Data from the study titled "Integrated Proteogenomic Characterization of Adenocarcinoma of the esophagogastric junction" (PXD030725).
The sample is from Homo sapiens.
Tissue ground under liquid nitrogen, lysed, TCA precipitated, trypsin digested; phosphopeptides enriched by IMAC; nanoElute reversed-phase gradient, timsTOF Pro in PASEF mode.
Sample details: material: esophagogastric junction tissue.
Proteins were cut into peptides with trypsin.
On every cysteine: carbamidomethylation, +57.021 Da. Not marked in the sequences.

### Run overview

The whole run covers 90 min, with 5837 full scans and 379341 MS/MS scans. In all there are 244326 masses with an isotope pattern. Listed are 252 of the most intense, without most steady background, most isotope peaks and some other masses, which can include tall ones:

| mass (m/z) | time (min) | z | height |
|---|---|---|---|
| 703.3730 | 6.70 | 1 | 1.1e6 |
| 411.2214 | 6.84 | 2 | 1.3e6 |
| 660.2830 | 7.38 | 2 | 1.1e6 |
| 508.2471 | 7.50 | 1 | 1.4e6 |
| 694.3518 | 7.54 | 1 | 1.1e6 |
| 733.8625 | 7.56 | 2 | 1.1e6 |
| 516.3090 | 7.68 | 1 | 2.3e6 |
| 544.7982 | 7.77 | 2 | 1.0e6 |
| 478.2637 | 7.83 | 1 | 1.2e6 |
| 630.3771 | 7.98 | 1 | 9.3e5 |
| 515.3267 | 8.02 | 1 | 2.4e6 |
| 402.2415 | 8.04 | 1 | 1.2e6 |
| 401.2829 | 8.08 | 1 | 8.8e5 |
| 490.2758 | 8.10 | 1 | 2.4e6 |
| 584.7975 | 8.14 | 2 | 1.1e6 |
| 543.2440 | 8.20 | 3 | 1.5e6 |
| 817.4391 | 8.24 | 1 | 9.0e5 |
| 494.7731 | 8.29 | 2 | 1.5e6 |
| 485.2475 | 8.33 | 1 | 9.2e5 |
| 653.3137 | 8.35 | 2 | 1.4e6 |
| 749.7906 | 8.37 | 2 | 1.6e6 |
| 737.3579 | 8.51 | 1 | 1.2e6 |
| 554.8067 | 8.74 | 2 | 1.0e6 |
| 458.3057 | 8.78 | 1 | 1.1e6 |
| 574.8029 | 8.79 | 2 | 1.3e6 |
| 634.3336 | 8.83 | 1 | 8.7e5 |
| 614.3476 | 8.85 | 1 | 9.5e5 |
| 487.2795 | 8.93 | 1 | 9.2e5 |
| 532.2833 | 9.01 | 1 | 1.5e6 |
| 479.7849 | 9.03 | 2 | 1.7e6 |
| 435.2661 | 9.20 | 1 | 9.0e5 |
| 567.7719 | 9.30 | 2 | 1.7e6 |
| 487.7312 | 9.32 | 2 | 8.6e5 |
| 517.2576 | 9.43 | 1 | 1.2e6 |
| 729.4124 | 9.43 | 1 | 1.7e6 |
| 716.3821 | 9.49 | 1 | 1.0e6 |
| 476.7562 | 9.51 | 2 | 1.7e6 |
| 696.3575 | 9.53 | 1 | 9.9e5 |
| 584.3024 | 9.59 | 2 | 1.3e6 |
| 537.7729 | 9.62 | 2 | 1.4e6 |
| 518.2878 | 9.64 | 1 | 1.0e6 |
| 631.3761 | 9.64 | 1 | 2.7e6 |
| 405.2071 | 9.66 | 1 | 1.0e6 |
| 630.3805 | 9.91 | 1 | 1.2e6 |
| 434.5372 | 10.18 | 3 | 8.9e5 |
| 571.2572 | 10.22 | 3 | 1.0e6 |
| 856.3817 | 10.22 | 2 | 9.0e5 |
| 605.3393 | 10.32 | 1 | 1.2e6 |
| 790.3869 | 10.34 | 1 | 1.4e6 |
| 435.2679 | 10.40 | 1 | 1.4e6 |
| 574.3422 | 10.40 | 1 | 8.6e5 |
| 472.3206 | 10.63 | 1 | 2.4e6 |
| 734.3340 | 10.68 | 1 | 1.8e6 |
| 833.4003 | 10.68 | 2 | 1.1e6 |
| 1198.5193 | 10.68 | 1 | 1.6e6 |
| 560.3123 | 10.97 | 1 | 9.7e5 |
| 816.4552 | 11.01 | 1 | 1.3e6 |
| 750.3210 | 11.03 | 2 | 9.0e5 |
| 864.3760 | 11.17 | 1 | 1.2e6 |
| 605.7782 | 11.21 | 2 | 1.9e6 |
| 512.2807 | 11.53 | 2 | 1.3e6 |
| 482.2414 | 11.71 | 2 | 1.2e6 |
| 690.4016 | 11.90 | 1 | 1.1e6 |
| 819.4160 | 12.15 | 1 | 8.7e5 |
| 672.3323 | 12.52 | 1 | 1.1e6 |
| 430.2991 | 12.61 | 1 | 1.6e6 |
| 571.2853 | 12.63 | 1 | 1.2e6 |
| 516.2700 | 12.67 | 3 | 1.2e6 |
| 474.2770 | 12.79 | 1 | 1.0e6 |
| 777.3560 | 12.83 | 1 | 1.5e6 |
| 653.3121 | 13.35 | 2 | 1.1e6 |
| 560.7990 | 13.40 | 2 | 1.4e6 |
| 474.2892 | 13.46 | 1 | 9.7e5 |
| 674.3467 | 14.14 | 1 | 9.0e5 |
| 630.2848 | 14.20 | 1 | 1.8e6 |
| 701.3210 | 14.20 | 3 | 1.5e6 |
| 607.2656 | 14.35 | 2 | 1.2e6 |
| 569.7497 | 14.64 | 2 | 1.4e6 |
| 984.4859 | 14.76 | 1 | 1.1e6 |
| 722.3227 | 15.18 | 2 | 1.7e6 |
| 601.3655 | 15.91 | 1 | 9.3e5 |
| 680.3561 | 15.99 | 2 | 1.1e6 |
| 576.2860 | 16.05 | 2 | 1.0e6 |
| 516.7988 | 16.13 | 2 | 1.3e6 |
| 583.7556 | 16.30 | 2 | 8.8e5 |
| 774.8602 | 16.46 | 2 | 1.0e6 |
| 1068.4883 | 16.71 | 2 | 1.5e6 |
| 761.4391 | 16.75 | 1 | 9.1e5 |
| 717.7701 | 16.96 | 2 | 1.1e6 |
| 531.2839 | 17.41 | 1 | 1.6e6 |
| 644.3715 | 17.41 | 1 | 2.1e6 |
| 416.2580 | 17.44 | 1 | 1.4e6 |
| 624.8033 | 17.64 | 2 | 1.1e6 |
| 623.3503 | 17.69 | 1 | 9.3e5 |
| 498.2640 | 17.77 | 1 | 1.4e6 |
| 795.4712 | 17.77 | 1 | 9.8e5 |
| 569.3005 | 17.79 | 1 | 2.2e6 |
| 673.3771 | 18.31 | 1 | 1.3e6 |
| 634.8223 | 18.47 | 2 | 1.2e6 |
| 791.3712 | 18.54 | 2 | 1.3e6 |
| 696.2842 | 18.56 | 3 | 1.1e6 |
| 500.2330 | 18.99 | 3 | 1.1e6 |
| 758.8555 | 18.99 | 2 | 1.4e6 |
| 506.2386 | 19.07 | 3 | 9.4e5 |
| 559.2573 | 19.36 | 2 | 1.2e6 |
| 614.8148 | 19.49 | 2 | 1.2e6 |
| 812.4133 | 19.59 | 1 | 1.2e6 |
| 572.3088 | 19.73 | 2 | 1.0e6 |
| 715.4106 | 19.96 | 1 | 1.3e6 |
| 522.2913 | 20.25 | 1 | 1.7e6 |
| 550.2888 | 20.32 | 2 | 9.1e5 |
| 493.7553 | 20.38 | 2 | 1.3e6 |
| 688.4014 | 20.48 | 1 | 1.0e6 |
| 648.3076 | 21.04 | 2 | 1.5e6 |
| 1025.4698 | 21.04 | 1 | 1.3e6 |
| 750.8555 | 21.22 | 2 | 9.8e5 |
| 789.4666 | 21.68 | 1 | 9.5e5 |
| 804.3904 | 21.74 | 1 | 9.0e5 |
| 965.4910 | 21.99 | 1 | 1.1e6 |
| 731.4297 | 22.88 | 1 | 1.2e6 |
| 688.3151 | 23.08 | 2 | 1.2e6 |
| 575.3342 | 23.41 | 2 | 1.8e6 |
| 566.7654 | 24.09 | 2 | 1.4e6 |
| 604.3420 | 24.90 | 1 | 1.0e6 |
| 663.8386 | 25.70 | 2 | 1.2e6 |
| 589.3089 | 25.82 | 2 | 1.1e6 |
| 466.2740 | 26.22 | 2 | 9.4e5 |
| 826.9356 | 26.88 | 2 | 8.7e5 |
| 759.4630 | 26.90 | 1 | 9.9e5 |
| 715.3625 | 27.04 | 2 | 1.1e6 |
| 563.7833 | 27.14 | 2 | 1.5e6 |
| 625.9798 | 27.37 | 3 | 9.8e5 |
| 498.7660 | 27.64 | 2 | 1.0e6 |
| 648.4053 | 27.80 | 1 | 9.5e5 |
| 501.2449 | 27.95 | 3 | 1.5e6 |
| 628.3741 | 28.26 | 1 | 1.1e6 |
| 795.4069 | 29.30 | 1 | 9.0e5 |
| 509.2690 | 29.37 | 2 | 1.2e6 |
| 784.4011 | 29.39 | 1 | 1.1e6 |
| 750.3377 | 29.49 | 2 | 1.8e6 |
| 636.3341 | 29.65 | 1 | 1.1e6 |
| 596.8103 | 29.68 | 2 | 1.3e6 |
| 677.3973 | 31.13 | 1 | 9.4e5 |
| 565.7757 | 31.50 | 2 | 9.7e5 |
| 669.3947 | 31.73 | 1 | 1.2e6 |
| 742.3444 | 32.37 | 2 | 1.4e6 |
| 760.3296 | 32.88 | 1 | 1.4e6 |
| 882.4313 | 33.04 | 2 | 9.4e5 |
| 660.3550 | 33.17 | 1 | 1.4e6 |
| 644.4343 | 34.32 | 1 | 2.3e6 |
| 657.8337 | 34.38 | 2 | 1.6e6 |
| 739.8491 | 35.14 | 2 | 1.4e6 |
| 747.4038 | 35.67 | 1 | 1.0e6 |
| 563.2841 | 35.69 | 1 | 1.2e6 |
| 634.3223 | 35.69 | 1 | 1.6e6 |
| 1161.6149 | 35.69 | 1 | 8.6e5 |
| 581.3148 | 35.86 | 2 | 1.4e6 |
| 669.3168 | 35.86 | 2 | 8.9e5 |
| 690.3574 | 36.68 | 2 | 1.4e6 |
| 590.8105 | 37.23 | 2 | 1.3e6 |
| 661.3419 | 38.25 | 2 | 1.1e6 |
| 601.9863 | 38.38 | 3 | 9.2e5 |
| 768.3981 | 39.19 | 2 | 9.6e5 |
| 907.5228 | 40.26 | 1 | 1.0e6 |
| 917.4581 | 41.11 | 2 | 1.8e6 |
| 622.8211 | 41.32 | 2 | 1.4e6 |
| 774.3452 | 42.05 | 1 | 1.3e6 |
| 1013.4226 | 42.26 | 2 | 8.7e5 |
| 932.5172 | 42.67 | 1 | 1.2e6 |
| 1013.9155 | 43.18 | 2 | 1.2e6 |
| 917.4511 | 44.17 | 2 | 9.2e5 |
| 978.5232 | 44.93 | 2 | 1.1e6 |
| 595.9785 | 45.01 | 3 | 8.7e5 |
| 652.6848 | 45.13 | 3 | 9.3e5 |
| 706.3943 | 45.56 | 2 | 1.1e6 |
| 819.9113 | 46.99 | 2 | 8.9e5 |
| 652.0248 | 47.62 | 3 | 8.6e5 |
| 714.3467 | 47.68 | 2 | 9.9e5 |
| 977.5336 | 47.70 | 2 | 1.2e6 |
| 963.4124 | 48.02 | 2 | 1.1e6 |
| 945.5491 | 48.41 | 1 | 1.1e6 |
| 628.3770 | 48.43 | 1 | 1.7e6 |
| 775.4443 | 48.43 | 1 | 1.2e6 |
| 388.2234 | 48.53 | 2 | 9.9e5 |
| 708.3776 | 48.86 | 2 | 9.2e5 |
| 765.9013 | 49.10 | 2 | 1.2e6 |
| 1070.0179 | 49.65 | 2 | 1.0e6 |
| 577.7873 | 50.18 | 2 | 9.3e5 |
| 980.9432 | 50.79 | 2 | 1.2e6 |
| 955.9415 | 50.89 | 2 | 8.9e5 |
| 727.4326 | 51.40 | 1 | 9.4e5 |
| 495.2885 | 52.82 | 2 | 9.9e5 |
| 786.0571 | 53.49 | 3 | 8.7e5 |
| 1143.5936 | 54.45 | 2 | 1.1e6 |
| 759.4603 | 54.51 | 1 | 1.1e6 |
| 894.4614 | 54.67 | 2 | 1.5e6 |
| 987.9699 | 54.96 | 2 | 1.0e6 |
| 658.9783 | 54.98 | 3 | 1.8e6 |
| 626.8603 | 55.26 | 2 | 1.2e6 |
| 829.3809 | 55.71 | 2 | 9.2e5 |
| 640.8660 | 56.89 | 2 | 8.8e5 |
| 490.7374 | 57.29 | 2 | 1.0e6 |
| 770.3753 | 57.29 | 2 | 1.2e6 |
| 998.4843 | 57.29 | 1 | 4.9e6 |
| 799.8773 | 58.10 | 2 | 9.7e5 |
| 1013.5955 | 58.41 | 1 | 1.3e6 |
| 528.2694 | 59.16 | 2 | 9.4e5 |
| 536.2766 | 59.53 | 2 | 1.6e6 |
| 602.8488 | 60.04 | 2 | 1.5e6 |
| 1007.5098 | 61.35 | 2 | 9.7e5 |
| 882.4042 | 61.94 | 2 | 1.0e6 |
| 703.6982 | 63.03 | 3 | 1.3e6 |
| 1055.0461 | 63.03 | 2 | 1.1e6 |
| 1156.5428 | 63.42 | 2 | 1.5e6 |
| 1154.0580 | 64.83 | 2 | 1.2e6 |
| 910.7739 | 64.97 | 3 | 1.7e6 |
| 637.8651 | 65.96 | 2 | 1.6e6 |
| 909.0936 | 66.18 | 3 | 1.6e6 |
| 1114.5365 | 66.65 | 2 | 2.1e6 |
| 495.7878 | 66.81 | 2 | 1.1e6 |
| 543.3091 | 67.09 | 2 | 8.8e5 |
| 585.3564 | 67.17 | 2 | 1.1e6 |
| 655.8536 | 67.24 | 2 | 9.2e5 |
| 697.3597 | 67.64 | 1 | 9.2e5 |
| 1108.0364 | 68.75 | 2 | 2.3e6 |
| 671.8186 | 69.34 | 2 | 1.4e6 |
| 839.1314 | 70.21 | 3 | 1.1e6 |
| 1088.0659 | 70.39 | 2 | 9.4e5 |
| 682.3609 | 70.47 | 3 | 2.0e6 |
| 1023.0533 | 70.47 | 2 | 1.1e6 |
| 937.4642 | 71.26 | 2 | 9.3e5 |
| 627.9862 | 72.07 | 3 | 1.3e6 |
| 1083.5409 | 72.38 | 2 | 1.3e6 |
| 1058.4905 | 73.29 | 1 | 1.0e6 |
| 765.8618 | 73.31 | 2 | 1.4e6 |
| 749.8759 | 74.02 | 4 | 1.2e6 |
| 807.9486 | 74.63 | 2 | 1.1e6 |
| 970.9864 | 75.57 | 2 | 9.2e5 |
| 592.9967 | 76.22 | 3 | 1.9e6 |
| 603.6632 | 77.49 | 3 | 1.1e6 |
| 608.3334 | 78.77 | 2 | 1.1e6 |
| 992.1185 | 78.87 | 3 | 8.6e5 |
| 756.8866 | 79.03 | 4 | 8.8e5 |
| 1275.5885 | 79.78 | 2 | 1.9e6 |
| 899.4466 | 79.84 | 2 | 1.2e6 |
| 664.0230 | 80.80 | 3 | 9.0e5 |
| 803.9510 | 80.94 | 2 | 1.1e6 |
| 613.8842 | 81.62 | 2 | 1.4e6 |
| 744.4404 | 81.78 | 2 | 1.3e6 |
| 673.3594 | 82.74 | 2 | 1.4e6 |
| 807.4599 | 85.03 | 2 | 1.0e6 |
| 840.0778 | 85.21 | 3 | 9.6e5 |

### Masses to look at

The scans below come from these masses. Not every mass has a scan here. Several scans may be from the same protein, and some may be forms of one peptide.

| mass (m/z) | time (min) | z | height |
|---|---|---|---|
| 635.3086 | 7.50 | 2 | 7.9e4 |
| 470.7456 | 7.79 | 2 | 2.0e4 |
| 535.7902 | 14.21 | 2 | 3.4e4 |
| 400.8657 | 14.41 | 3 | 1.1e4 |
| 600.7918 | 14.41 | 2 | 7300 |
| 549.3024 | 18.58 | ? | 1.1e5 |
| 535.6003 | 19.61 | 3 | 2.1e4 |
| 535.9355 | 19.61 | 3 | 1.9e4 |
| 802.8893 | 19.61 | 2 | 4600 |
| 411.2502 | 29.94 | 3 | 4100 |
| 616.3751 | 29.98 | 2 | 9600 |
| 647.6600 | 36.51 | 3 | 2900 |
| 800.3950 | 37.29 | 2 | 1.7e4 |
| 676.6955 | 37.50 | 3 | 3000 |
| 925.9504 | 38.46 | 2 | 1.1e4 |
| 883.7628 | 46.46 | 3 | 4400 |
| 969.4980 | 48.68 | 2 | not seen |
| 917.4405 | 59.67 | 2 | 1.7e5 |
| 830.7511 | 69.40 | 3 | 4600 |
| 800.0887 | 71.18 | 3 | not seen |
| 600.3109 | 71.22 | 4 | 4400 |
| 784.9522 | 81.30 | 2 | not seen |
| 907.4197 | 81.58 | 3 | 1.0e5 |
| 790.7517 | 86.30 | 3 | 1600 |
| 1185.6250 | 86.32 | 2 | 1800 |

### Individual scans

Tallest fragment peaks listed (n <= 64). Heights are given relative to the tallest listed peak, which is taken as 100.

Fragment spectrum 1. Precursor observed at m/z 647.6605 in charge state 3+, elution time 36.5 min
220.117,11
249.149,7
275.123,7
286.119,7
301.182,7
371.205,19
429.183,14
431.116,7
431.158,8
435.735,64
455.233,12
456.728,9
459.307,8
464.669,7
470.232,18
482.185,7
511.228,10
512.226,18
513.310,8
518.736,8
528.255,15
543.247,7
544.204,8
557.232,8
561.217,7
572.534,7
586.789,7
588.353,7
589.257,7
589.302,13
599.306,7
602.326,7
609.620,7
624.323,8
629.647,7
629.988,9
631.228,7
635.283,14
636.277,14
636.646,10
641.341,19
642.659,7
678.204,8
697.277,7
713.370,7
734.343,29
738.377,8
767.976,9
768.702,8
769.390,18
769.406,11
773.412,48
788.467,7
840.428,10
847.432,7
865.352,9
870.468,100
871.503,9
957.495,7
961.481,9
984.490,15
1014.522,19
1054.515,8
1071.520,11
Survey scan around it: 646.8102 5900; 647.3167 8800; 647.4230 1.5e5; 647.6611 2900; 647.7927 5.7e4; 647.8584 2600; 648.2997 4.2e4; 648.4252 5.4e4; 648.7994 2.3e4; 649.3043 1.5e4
Identified fragments:
b3: 429.183
y8++: 435.735
b9-H2O++: 455.233
b4-NH3: 511.228
b4: 528.255
y12++: 586.789
b5-NH3: 624.323
b5: 641.341
b7: 769.406
y7: 773.412
b8: 840.428
y8: 870.468
y9: 957.495
b10: 984.490
y10: 1014.522
b11-NH3: 1054.515
b11: 1071.520
Leading candidate: QHYVLAGASGSPGEEVAIR
Probability: 0.99
Source protein: Huntingtin-interacting protein 1-related protein (HIP1R, O75146)

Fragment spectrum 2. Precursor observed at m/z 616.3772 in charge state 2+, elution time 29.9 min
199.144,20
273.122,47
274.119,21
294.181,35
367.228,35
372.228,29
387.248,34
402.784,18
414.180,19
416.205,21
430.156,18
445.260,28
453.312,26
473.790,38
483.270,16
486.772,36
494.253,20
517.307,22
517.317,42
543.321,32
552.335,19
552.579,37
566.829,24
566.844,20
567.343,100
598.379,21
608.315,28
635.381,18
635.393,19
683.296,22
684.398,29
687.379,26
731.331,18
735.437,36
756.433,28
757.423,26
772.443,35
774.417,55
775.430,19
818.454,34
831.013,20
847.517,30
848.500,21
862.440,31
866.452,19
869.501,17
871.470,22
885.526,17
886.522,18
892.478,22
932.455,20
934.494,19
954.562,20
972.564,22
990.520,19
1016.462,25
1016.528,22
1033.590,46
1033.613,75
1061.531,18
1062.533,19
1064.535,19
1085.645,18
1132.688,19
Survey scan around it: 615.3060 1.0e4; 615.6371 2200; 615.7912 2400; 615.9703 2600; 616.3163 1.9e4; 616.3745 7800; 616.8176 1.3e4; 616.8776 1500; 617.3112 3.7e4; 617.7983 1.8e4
Identified fragments:
b2: 199.144
b4-H2O: 367.228
y8++: 473.790
y9++: 517.307
b10++: 543.321
y10++: 566.844
b6: 635.393
b7: 772.443
y7: 847.517
b8: 885.526
b8 isotope: 886.522
b9-H2O: 954.562
b9: 972.564
y9: 1033.613
b10: 1085.645
y10: 1132.688
Leading candidate: VVSVLHHLSIK
Probability: 0.99
Source protein: Liprin-beta-1 (PPFIBP1, Q86W92)

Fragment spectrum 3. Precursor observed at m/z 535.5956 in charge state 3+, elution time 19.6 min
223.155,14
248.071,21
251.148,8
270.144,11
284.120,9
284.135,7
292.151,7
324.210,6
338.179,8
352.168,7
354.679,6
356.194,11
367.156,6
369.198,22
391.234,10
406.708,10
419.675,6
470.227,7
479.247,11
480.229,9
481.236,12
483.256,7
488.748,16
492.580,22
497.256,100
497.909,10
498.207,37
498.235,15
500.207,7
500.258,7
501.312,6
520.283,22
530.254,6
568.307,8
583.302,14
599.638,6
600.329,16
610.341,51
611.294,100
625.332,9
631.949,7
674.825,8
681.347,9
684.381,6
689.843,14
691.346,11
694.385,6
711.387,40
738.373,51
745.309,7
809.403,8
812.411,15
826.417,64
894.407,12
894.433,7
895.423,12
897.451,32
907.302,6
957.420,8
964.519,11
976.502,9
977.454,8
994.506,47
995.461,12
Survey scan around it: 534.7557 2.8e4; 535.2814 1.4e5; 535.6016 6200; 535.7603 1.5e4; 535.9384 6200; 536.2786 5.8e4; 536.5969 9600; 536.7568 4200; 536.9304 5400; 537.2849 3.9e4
Identified fragments:
a2: 223.155
internal SC: 248.071
b2: 251.148
b3: 338.179
y3-NH3: 352.168
b6++: 354.679
y6++: 356.194
y3: 369.198
y4-H2O: 479.247
y4-NH3: 480.229
y9-H2O++: 488.748
y4: 497.256
y13+++: 497.909
b4: 498.207
b9++: 498.235
a5: 583.302
y5: 610.341
b5: 611.294
y6: 711.387
y7-NH3: 809.403
y7: 826.417
b8: 894.407
y8: 897.451
y9-H2O: 976.502
b9-H2O: 977.454
y9: 994.506
b9: 995.461
Leading candidate: LHSCLPADTLQGHR
Probability: 0.99
Source protein: Huntingtin-interacting protein 1-related protein (HIP1R, O75146) (or a close relative)

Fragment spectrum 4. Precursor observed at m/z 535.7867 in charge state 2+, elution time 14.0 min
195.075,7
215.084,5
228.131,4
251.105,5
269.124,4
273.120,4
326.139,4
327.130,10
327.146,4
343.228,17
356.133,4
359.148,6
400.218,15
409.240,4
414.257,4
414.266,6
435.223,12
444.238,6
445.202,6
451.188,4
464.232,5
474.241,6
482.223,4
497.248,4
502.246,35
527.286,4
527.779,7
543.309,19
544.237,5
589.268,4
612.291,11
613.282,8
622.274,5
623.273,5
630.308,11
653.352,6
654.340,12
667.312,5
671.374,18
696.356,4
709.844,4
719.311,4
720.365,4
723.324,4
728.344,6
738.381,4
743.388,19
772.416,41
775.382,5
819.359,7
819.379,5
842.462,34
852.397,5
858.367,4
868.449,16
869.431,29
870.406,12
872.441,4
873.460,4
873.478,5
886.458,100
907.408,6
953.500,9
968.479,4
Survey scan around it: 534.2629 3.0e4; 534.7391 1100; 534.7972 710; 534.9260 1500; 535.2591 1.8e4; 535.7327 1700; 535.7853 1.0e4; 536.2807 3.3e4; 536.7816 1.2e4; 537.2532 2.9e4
Identified fragments:
internal IN: 228.131
y3: 343.228
b4: 400.218
y4: 414.266
y8-NH3++: 435.223
precursor-NH3++: 527.286
y5: 543.309
y6-H2O: 653.352
y6-NH3: 654.340
y6: 671.374
b7: 728.344
y7: 772.416
y8-H2O: 868.449
y8-NH3: 869.431
y8: 886.458
Leading candidate: AINTQEAPVK
Probability: 0.90
Source protein: Huntingtin-interacting protein 1-related protein (HIP1R, O75146)
Looks chimeric with: TQVLQPEEK (2+), giving y4 502.246, y5 630.308, y6 743.388, y7 842.462

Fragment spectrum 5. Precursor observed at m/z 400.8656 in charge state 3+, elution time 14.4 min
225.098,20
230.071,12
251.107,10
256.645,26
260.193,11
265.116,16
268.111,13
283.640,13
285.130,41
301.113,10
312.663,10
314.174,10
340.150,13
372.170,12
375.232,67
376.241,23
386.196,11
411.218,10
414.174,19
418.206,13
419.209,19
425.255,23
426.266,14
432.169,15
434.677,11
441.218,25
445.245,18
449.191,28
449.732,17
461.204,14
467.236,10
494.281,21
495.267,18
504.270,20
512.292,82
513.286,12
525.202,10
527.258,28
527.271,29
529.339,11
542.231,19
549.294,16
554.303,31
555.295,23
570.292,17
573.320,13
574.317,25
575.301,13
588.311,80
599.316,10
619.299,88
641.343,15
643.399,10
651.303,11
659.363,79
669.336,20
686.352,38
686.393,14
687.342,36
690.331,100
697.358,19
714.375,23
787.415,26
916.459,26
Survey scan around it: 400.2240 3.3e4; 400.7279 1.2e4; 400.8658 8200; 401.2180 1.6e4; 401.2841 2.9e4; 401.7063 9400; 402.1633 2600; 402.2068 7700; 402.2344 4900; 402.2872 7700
Identified fragments:
y4++: 256.645
b2: 285.130
y3: 375.232
b3: 414.174
y7-H2O++: 449.732
y4-H2O: 494.281
y4-NH3: 495.267
y4: 512.292
b4-NH3: 525.202
y8++: 527.271
b4: 542.231
y5-H2O: 641.343
y5: 659.363
y6: 787.415
y7: 916.459
Leading candidate: FHEQFHSLR
Probability: 0.99
Source protein: Huntingtin-interacting protein 1-related protein (HIP1R, O75146)

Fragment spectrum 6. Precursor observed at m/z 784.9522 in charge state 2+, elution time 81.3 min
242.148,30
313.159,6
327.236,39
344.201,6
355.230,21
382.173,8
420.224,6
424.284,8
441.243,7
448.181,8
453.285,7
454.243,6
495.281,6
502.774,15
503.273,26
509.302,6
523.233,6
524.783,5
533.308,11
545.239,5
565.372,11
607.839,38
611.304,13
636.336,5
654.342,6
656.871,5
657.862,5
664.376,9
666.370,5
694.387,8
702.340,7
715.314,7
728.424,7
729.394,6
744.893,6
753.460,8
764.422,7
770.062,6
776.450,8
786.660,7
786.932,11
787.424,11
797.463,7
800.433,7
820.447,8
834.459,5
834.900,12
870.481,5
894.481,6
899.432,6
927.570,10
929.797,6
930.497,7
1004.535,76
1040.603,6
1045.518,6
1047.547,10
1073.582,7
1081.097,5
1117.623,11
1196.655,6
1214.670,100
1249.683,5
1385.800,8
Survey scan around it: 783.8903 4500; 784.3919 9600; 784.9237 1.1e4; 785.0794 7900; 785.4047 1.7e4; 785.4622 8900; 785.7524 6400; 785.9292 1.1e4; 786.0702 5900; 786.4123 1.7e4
Identified fragments:
b3: 242.148
a4: 327.236
b4: 355.230
y3: 420.224
y8++: 454.243
y9++: 502.774
y4: 533.308
b6: 565.372
y11++: 607.839
y12++: 664.376
precursor-NH3++: 776.450
y7: 820.447
y9: 1004.535
y10: 1117.623
y11-H2O: 1196.655
y11: 1214.670
Leading candidate: AIGLPLPSSSILSWK
Probability: 0.99
Source protein: Huntingtin-interacting protein 1-related protein (HIP1R, O75146)

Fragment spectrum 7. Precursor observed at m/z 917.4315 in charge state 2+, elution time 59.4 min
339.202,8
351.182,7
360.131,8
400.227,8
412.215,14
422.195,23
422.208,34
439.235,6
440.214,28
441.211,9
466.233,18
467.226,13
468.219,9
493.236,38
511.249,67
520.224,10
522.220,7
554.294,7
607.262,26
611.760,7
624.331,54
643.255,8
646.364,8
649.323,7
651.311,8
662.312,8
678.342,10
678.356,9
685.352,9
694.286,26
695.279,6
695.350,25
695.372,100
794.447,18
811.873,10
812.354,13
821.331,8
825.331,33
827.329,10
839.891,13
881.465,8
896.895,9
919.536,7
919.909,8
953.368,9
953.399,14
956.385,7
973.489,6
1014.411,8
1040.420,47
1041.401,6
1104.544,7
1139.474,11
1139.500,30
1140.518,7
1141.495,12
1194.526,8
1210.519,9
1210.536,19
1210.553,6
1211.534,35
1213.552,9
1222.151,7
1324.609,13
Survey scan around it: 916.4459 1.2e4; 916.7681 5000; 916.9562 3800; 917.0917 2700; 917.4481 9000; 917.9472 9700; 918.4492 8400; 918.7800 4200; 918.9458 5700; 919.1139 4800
Identified fragments:
b4-H2O: 422.208
b4: 440.214
b5-H2O: 493.236
b5: 511.249
y4: 520.224
y5: 607.262
b6: 624.331
y12++: 662.312
b7-NH3: 678.342
y6: 694.286
b7: 695.372
b8: 794.447
y7: 825.331
b9: 881.465
y8: 953.399
y9: 1040.420
y10: 1139.500
y11: 1210.536
Leading candidate: (pyro)-QLNTAIAVSQMSSGQCR
Probability: 0.99
Source protein: Huntingtin-interacting protein 1-related protein (HIP1R, O75146)

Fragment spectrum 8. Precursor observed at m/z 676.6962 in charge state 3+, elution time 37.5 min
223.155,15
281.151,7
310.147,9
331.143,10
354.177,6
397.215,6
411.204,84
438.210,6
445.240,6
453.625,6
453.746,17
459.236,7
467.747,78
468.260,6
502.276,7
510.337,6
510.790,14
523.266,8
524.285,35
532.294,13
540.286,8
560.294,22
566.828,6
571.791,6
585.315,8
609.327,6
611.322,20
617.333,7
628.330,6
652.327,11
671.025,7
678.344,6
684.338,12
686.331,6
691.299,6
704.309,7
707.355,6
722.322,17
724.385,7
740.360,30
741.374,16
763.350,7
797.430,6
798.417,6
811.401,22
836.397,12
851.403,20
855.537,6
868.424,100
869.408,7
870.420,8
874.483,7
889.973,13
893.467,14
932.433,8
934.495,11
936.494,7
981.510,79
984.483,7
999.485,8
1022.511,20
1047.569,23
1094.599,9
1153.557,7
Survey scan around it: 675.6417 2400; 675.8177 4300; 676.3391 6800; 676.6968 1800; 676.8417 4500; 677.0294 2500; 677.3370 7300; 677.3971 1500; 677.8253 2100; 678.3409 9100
Identified fragments:
a2: 223.155
internal ATH: 310.147
b7++: 411.204
b8-NH3++: 459.236
b8++: 467.747
y4-NH3: 523.266
b9++: 524.285
a5: 532.294
y4: 540.286
b5: 560.294
y5: 611.322
precursor-NH3+++: 671.025
b6: 707.355
y6: 740.360
y7: 811.401
y8-NH3: 851.403
y8: 868.424
b8: 934.495
y9: 981.510
b9: 1047.569
y10: 1094.599
Leading candidate: HLATHFNLLIGAEAQHQK
Probability: 0.99
Source protein: Liprin-beta-1 (PPFIBP1, Q86W92)
Looks chimeric with: AQMELQDYVQK (2+), giving b3 331.143, y5 652.327, y7 893.467, y8 1022.511, y9 1153.557

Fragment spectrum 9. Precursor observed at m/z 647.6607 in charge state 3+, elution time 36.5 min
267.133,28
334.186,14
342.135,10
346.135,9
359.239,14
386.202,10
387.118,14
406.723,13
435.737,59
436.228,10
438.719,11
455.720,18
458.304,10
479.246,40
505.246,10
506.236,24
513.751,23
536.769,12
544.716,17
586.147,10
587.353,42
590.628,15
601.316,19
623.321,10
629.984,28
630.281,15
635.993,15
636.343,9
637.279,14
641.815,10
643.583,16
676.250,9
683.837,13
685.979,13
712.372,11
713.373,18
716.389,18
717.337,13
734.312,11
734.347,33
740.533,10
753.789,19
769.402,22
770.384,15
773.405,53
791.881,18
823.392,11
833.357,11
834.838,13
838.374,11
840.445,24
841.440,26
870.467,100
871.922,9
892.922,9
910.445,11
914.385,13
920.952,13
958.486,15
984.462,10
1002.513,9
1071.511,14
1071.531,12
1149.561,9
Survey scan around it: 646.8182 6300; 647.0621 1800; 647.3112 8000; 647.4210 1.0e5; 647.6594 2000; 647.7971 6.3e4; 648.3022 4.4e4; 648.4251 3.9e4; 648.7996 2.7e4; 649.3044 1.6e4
Same precursor as scan 1 and at about the same time. Recurring here: that scan's b7, b8, b11, y7, y8 and y8++.
Identified fragments:
y3: 359.239
y8++: 435.737
b9-NH3++: 455.720
y4: 458.304
y9++: 479.246
y5: 587.353
b5-H2O: 623.321
y14-H2O++: 641.815
b6: 712.372
y6: 716.389
b7: 769.402
y7: 773.405
b16++: 791.881
b8: 840.445
y8: 870.467
b9-NH3: 910.445
b11: 1071.531
Leading candidate: QHYVLAGASGSPGEEVAIR
Probability: 0.99
Source protein: Huntingtin-interacting protein 1-related protein (HIP1R, O75146)

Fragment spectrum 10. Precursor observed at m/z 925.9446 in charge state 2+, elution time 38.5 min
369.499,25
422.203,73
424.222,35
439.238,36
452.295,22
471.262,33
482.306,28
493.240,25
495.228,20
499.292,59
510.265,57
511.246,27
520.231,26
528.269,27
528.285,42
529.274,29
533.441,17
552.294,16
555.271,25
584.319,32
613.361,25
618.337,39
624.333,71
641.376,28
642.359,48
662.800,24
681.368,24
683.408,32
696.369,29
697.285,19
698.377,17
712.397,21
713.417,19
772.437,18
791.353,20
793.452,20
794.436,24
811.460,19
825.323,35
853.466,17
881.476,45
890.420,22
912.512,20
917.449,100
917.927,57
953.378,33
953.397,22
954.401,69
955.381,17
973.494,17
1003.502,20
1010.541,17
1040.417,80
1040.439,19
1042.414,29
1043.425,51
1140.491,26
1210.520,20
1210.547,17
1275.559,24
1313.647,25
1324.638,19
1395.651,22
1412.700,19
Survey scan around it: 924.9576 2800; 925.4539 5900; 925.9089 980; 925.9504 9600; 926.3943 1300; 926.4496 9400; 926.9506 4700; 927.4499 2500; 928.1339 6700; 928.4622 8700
Against scan 7, this peptide measures about 17.03 Da heavier. Shared peaks include that scan's y4, y7, y8, y9 and y11. Shifted by that mass: scan 7's b5 to 528.285, b7 to 712.397, b8 to 811.460.
Identified fragments:
b4-H2O: 439.238
b5-H2O: 510.265
b5-NH3: 511.246
y4: 520.231
b5: 528.285
b6-NH3: 624.333
b7: 712.397
b8-H2O: 793.452
b8-NH3: 794.436
b8: 811.460
y7: 825.323
b9-NH3: 881.476
precursor-NH3++: 917.449
y8: 953.397
y9: 1040.417
y11: 1210.520
b13-H2O: 1313.647
Leading candidate: QLNTAIAVSQMSSGQCR
Probability: 0.90
Source protein: Huntingtin-interacting protein 1-related protein (HIP1R, O75146)

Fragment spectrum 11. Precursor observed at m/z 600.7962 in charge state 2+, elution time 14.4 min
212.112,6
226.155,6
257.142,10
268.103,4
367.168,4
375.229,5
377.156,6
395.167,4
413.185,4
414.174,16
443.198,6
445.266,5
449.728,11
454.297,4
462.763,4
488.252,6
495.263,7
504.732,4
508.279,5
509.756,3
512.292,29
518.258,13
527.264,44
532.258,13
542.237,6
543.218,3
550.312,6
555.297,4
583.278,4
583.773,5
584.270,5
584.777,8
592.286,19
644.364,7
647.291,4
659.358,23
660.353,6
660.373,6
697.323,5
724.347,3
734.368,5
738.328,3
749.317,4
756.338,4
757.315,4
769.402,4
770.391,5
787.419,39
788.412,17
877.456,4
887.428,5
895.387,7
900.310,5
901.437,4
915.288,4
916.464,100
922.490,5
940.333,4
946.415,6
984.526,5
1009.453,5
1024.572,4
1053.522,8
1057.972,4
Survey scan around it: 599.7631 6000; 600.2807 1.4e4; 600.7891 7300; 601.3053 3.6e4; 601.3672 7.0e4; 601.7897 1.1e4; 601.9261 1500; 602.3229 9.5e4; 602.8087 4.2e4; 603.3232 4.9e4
Same neutral mass as scan 5, at another charge and at about the same time. Recurring here: scan 5's b3, b4, y3, y4, y5, y6, y7 and y8++.
Identified fragments:
a2: 257.142
y3: 375.229
internal HEQ-H2O: 377.156
internal HEQ: 395.167
b3: 414.174
y7-H2O++: 449.728
y4-NH3: 495.263
b8-H2O++: 504.732
y4: 512.292
y8-H2O++: 518.258
y8++: 527.264
b4: 542.237
precursor-NH3++: 592.286
y5: 659.358
y6-H2O: 769.402
y6-NH3: 770.391
y6: 787.419
b7-H2O: 895.387
y7: 916.464
b8-NH3: 1009.453
y8: 1053.522
Leading candidate: FHEQFHSLR
Probability: 0.99
Source protein: Huntingtin-interacting protein 1-related protein (HIP1R, O75146)

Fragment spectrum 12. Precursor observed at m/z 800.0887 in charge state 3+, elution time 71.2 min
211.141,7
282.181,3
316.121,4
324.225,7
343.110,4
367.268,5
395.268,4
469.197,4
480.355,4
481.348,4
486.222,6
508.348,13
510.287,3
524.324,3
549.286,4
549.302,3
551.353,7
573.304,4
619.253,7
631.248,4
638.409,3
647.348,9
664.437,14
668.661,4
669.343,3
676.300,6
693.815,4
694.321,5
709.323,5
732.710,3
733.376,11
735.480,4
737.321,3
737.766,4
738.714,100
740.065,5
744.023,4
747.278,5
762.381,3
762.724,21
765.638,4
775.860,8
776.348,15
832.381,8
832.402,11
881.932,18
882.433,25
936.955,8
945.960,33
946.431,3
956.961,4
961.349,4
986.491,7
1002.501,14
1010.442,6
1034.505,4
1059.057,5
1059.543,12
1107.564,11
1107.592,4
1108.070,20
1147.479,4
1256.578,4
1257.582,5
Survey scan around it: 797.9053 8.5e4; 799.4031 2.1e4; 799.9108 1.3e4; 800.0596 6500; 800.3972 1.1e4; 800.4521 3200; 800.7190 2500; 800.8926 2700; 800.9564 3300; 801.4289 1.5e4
Identified fragments:
b3: 282.181
internal PLI: 324.225
a4: 367.268
b4: 395.268
a5: 480.355
b5: 508.348
y4: 510.287
internal PLIQV: 551.353
y5: 647.348
internal PLIQVI: 664.437
b7: 735.480
y18+++: 738.714
y12++: 775.860
y13++: 832.402
y14++: 881.932
y14++ isotope: 882.433
y15-H2O++: 936.955
y15++: 945.960
y16++: 1002.501
y17++: 1059.057
y18++: 1107.564
y18++ isotope: 1108.070
Leading candidate: LAPLIQVIQDCSHLYHYTVK
Probability: 0.90
Source protein: Huntingtin-interacting protein 1-related protein (HIP1R, O75146)

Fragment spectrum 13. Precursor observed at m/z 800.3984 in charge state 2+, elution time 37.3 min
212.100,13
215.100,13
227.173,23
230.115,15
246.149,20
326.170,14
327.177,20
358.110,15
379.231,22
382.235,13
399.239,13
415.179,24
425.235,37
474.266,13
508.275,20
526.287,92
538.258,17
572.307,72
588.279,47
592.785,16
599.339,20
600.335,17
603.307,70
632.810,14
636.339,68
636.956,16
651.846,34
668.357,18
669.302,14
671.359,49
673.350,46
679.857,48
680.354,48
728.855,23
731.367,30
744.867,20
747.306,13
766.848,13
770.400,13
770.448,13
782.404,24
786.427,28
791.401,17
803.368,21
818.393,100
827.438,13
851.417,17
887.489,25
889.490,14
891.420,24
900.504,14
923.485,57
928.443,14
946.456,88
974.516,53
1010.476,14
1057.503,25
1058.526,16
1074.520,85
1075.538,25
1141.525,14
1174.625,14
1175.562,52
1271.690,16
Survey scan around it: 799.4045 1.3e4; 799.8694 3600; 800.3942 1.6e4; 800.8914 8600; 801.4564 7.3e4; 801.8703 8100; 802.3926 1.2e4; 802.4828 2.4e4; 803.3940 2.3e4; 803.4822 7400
Identified fragments:
b3: 326.170
b4: 425.235
y4: 474.266
b5-H2O: 508.275
b5: 526.287
y10++: 588.279
y5: 603.307
b6-H2O: 636.339
y6: 731.367
b7: 782.404
precursor-H2O++: 791.401
y7: 818.393
b8-H2O: 851.417
y8-H2O: 928.443
y8: 946.456
y9: 1074.520
y10: 1175.562
Leading candidate: (pyro)-QLTVTQQSQEEVAR
Probability: 0.99
Source protein: Huntingtin-interacting protein 1-related protein (HIP1R, O75146)

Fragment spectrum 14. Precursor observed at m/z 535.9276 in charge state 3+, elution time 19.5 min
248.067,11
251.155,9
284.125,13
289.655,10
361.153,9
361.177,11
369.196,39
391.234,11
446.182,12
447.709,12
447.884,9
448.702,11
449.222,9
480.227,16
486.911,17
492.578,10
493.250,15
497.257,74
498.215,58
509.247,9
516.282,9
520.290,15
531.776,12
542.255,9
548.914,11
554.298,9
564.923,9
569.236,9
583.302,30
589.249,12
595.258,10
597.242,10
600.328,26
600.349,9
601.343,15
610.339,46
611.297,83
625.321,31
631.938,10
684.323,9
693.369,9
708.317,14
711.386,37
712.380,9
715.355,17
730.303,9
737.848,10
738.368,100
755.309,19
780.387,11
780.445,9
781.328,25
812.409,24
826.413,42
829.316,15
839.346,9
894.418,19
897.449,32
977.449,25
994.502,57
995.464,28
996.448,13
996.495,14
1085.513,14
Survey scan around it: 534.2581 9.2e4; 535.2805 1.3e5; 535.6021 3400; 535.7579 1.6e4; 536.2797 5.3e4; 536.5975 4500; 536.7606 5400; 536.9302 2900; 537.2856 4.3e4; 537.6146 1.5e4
Identified fragments:
internal PAD: 284.125
internal SCL: 361.153
y3: 369.196
b8++: 447.709
y8++: 449.222
y4-NH3: 480.227
y4: 497.257
b4: 498.215
y10++: 554.298
a5: 583.302
y5: 610.339
b5: 611.297
y6-H2O: 693.369
y6: 711.386
y13-NH3++: 737.848
y7: 826.413
b8: 894.418
y8: 897.449
b9-H2O: 977.449
y9: 994.502
b9: 995.464
Leading candidate: LHSCLPADTLQGHR picked at isotope +1
Probability: 0.30
Source protein: Huntingtin-interacting protein 1-related protein (HIP1R, O75146) (or a close relative), if the peptide is right

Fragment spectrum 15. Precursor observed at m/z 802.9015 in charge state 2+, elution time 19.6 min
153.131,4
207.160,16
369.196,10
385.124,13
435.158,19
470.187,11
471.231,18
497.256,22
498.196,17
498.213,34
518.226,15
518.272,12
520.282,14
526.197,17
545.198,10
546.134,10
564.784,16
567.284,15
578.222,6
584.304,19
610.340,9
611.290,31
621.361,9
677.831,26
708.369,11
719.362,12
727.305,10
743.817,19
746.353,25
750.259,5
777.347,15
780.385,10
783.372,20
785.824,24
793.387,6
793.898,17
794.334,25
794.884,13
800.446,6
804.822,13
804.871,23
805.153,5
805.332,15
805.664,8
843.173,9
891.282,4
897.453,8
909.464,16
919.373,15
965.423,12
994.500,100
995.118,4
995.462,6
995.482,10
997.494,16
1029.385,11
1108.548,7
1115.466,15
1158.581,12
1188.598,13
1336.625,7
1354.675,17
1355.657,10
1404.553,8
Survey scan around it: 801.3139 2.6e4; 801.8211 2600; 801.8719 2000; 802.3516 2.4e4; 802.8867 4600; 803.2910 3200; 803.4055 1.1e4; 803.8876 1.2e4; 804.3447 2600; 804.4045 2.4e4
The same neutral mass as scan 3, at another charge and at about the same time. Recurring here: scan 3's b4, b5, b9, y3, y4, y5, y8 and y9.
Identified fragments:
y3: 369.196
y4: 497.256
b4: 498.213
y5: 610.340
b5: 611.290
y12++: 677.831
y13++: 746.353
precursor-H2O++: 793.898
y8: 897.453
y9: 994.500
b9: 995.462
b10: 1108.548
y12-H2O: 1336.625
y12: 1354.675
Leading candidate: LHSCLPADTLQGHR
Probability: 0.99
Source protein: Huntingtin-interacting protein 1-related protein (HIP1R, O75146) (or a close relative)

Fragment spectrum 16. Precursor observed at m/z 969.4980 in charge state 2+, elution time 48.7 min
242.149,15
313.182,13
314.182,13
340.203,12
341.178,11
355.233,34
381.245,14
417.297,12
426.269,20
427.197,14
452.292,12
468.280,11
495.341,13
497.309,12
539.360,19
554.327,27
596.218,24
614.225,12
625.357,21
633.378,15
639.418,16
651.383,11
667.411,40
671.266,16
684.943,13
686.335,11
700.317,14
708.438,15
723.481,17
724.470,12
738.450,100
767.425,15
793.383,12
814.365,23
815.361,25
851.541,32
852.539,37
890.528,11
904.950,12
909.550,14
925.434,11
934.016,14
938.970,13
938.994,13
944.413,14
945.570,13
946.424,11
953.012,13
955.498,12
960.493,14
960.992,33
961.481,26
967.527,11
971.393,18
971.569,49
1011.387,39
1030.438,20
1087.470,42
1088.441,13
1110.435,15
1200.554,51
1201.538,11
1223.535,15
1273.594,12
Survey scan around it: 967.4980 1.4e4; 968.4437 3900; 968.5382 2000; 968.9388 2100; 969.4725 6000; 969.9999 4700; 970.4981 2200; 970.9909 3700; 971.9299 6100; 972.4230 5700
Identified fragments:
b2: 242.149
b3: 355.233
b4: 426.269
b5: 539.360
a6: 639.418
b6: 667.411
y13++: 700.317
b7: 738.450
y7: 814.365
b8: 851.541
b9-H2O: 890.528
precursor-H2O++: 960.493
precursor-NH3++: 960.992
y9: 1030.438
y10: 1087.470
y11: 1200.554
Leading candidate: LQLALQALGSEEETNHGK
Probability: 0.99
Source protein: Liprin-beta-1 (PPFIBP1, Q86W92)

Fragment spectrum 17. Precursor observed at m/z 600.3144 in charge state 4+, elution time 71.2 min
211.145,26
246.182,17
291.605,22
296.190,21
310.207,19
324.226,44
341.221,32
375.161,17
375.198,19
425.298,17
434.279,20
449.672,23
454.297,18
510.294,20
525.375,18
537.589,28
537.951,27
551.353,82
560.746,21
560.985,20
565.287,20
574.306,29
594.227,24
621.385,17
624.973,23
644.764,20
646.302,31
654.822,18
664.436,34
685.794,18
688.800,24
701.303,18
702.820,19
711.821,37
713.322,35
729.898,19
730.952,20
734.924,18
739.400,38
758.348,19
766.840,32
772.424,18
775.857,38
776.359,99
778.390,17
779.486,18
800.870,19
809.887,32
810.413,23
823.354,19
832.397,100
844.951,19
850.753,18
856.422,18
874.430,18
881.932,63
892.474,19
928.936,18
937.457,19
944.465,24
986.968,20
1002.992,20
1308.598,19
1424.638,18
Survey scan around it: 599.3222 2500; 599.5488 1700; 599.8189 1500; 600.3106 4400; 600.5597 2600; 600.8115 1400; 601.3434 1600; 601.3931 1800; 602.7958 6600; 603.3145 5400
Same neutral mass as scan 12, in a different charge state and at about the same time. Recurring here: scan 12's y4, y12++, y13++ and y14++.
Identified fragments:
y2: 246.182
internal PLI: 324.226
internal IQV: 341.221
y4: 510.294
internal PLIQV: 551.353
y9-H2O++: 565.287
y9++: 574.306
internal PLIQVI: 664.436
y11-H2O++: 702.820
y11++: 711.821
y12++: 775.857
y6: 810.413
y13++: 832.397
y14++: 881.932
y15-NH3++: 937.457
Leading candidate: LAPLIQVIQDCSHLYHYTVK
Probability: 0.90
Source protein: Huntingtin-interacting protein 1-related protein (HIP1R, O75146)

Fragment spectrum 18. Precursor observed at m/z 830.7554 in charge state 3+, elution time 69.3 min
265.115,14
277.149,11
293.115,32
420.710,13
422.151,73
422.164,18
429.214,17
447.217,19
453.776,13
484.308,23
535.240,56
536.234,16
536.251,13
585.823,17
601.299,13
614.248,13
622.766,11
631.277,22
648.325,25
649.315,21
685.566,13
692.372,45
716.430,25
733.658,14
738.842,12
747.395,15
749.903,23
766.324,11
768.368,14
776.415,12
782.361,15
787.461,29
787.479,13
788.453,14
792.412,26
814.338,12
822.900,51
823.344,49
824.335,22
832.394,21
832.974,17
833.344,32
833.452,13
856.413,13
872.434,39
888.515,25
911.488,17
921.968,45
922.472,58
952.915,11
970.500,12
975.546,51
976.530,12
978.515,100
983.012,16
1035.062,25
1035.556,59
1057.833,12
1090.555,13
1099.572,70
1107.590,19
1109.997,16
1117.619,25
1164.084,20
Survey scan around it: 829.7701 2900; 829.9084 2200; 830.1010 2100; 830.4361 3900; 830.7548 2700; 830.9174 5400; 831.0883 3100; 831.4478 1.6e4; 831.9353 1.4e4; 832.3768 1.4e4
Identified fragments:
a2: 265.115
b2: 293.115
b3: 422.151
b4: 535.240
b5: 648.325
y7: 716.430
b6: 747.395
y8: 787.461
y16++: 792.412
y17++: 872.434
y9: 888.515
y18++: 921.968
y18++ isotope: 922.472
y10: 975.546
y19++: 978.515
y20++: 1035.062
y20++ isotope: 1035.556
y21-H2O++: 1090.555
y21++: 1099.572
y12: 1117.619
y22++: 1164.084
Leading candidate: YEELIVCSHEIAASTAQLVAASK
Probability: 0.99
Source protein: Huntingtin-interacting protein 1-related protein (HIP1R, O75146)

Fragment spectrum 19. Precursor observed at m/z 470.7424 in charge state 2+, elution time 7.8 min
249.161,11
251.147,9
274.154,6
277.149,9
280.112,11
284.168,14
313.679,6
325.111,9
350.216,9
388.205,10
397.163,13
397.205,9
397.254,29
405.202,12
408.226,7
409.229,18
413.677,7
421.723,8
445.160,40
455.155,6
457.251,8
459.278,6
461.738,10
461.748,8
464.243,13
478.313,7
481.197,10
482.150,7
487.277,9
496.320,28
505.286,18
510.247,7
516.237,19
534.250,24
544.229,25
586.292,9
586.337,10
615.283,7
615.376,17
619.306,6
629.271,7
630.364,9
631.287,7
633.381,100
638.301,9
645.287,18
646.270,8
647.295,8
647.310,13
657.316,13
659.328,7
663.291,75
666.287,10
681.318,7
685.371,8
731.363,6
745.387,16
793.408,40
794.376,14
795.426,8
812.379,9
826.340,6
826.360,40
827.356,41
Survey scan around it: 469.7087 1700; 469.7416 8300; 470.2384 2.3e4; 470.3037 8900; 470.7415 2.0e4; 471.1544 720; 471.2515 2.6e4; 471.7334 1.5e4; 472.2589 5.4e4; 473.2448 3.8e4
Identified fragments:
a2: 280.112
y2: 284.168
internal HVL: 350.216
internal CHV: 397.163
y6++: 397.205
y3: 397.254
b3: 445.160
precursor-H2O++: 461.738
y4-H2O: 478.313
internal HVLH: 487.277
y4: 496.320
internal CHVL: 510.247
a4: 516.237
b4: 544.229
y5: 633.381
b5: 657.316
y6: 793.408
b6: 794.376
Leading candidate: FCHVLHK
Probability: 0.99
Source protein: Huntingtin-interacting protein 1-related protein (HIP1R, O75146)

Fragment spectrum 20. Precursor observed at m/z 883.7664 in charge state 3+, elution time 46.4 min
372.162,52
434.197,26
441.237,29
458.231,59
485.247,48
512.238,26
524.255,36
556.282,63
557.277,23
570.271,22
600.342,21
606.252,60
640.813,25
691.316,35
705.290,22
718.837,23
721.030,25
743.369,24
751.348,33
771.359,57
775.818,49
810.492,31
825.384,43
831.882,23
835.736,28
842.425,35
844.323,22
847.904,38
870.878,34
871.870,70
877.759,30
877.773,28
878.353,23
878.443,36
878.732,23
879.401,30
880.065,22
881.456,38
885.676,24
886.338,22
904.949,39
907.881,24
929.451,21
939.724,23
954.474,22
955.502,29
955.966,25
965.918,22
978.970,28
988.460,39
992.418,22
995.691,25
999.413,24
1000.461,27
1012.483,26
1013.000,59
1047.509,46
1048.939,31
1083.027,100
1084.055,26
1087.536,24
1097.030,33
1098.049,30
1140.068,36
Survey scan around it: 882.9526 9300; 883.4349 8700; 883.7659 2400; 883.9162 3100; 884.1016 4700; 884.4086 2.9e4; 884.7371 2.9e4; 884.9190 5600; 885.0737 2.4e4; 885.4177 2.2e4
Identified fragments:
b3: 372.162
y4: 458.231
b4: 485.247
b5: 556.282
y12++: 640.813
y7: 771.359
b8-H2O: 825.384
b17++: 847.904
precursor-H2O+++: 877.759
y19++: 954.474
y9: 955.502
y21++: 1047.509
y22++: 1083.027
b22-H2O++: 1087.536
Leading candidate: FSHLAADTIIN(deam)GGATSHLAPTDPADR
Probability: 0.80
Source protein: Huntingtin-interacting protein 1-related protein (HIP1R, O75146), if the peptide is right

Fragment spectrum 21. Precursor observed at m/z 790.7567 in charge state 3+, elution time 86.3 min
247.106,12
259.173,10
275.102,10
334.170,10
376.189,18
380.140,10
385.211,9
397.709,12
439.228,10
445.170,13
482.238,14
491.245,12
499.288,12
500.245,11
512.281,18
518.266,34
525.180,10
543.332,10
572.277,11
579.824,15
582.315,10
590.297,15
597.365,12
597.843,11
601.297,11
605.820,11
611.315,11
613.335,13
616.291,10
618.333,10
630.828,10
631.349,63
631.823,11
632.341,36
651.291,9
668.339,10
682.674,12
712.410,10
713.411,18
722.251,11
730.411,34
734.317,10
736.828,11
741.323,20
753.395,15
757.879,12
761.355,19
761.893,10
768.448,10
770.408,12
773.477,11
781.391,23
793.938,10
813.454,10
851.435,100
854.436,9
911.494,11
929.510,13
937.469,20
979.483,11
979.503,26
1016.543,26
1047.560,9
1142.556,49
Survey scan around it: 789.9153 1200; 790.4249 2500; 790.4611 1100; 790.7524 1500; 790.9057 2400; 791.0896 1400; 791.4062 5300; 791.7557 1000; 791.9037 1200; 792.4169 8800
Identified fragments:
y3: 376.189
y7++: 397.709
b5-H2O: 500.245
b5: 518.266
b6-H2O: 613.335
b6: 631.349
b7-H2O: 712.410
b7: 730.411
y14-NH3++: 761.893
y14++: 770.408
b8-H2O: 813.454
y8: 851.435
y9: 979.503
b10: 1016.543
y10: 1142.556
Leading candidate: SLVSMLVTQGLVYQGYLAANSR
Probability: 0.90
Source protein: OCIA domain-containing protein 2 (OCIAD2, Q56VL3)

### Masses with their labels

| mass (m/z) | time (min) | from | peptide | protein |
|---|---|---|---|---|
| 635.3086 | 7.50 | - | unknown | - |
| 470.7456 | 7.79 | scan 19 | FCHVLHK | HIP1R |
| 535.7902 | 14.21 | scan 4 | AINTQEAPVK | HIP1R |
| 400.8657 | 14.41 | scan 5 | FHEQFHSLR | HIP1R |
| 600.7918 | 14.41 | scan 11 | FHEQFHSLR | HIP1R |
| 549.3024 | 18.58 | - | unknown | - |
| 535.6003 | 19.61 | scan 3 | LHSCLPADTLQGHR | HIP1R (or a close relative) |
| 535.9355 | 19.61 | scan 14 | LHSCLPADTLQGHR picked at isotope +1 (only a guess) | HIP1R (or a close relative), if the peptide is right |
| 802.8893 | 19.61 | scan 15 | LHSCLPADTLQGHR | HIP1R (or a close relative) |
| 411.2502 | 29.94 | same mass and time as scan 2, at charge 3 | VVSVLHHLSIK | PPFIBP1 |
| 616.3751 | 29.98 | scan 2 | VVSVLHHLSIK | PPFIBP1 |
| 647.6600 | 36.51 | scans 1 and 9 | QHYVLAGASGSPGEEVAIR | HIP1R |
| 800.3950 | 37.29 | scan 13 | (pyro)-QLTVTQQSQEEVAR | HIP1R |
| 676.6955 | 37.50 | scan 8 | HLATHFNLLIGAEAQHQK | PPFIBP1 |
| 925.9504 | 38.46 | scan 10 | QLNTAIAVSQMSSGQCR | HIP1R |
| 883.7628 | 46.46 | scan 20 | FSHLAADTIIN(deam)GGATSHLAPTDPADR (uncertain) | HIP1R, if the peptide is right |
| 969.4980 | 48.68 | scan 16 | LQLALQALGSEEETNHGK | PPFIBP1 |
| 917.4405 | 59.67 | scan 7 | (pyro)-QLNTAIAVSQMSSGQCR | HIP1R |
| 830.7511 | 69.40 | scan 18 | YEELIVCSHEIAASTAQLVAASK | HIP1R |
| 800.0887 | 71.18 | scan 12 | LAPLIQVIQDCSHLYHYTVK | HIP1R |
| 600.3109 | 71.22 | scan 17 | LAPLIQVIQDCSHLYHYTVK | HIP1R |
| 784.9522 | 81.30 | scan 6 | AIGLPLPSSSILSWK | HIP1R |
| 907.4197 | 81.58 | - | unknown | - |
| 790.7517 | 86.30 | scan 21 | SLVSMLVTQGLVYQGYLAANSR | OCIAD2 |
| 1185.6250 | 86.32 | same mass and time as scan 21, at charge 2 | SLVSMLVTQGLVYQGYLAANSR | OCIAD2 |

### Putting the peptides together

- Scans 1, 3, 4, 5, 6, 7, 9, 10, 11, 12, 13, 15, 17, 18 and 19: 10 peptides of Huntingtin-interacting protein 1-related protein (HIP1R, O75146). These scans cover residues 38-47, 71-92, 196-232, 237-250, 253-261, 474-487, 900-922 and 1007-1025 of its 1068 residues. 1 of the peptides could also come from a close relative. Scans 14 and 20 may belong here too.
- Scans 2, 8 and 16: 3 peptides of Liprin-beta-1 (PPFIBP1, Q86W92). These scans cover residues 701-718, 763-773 and 865-882 of its 1011 residues.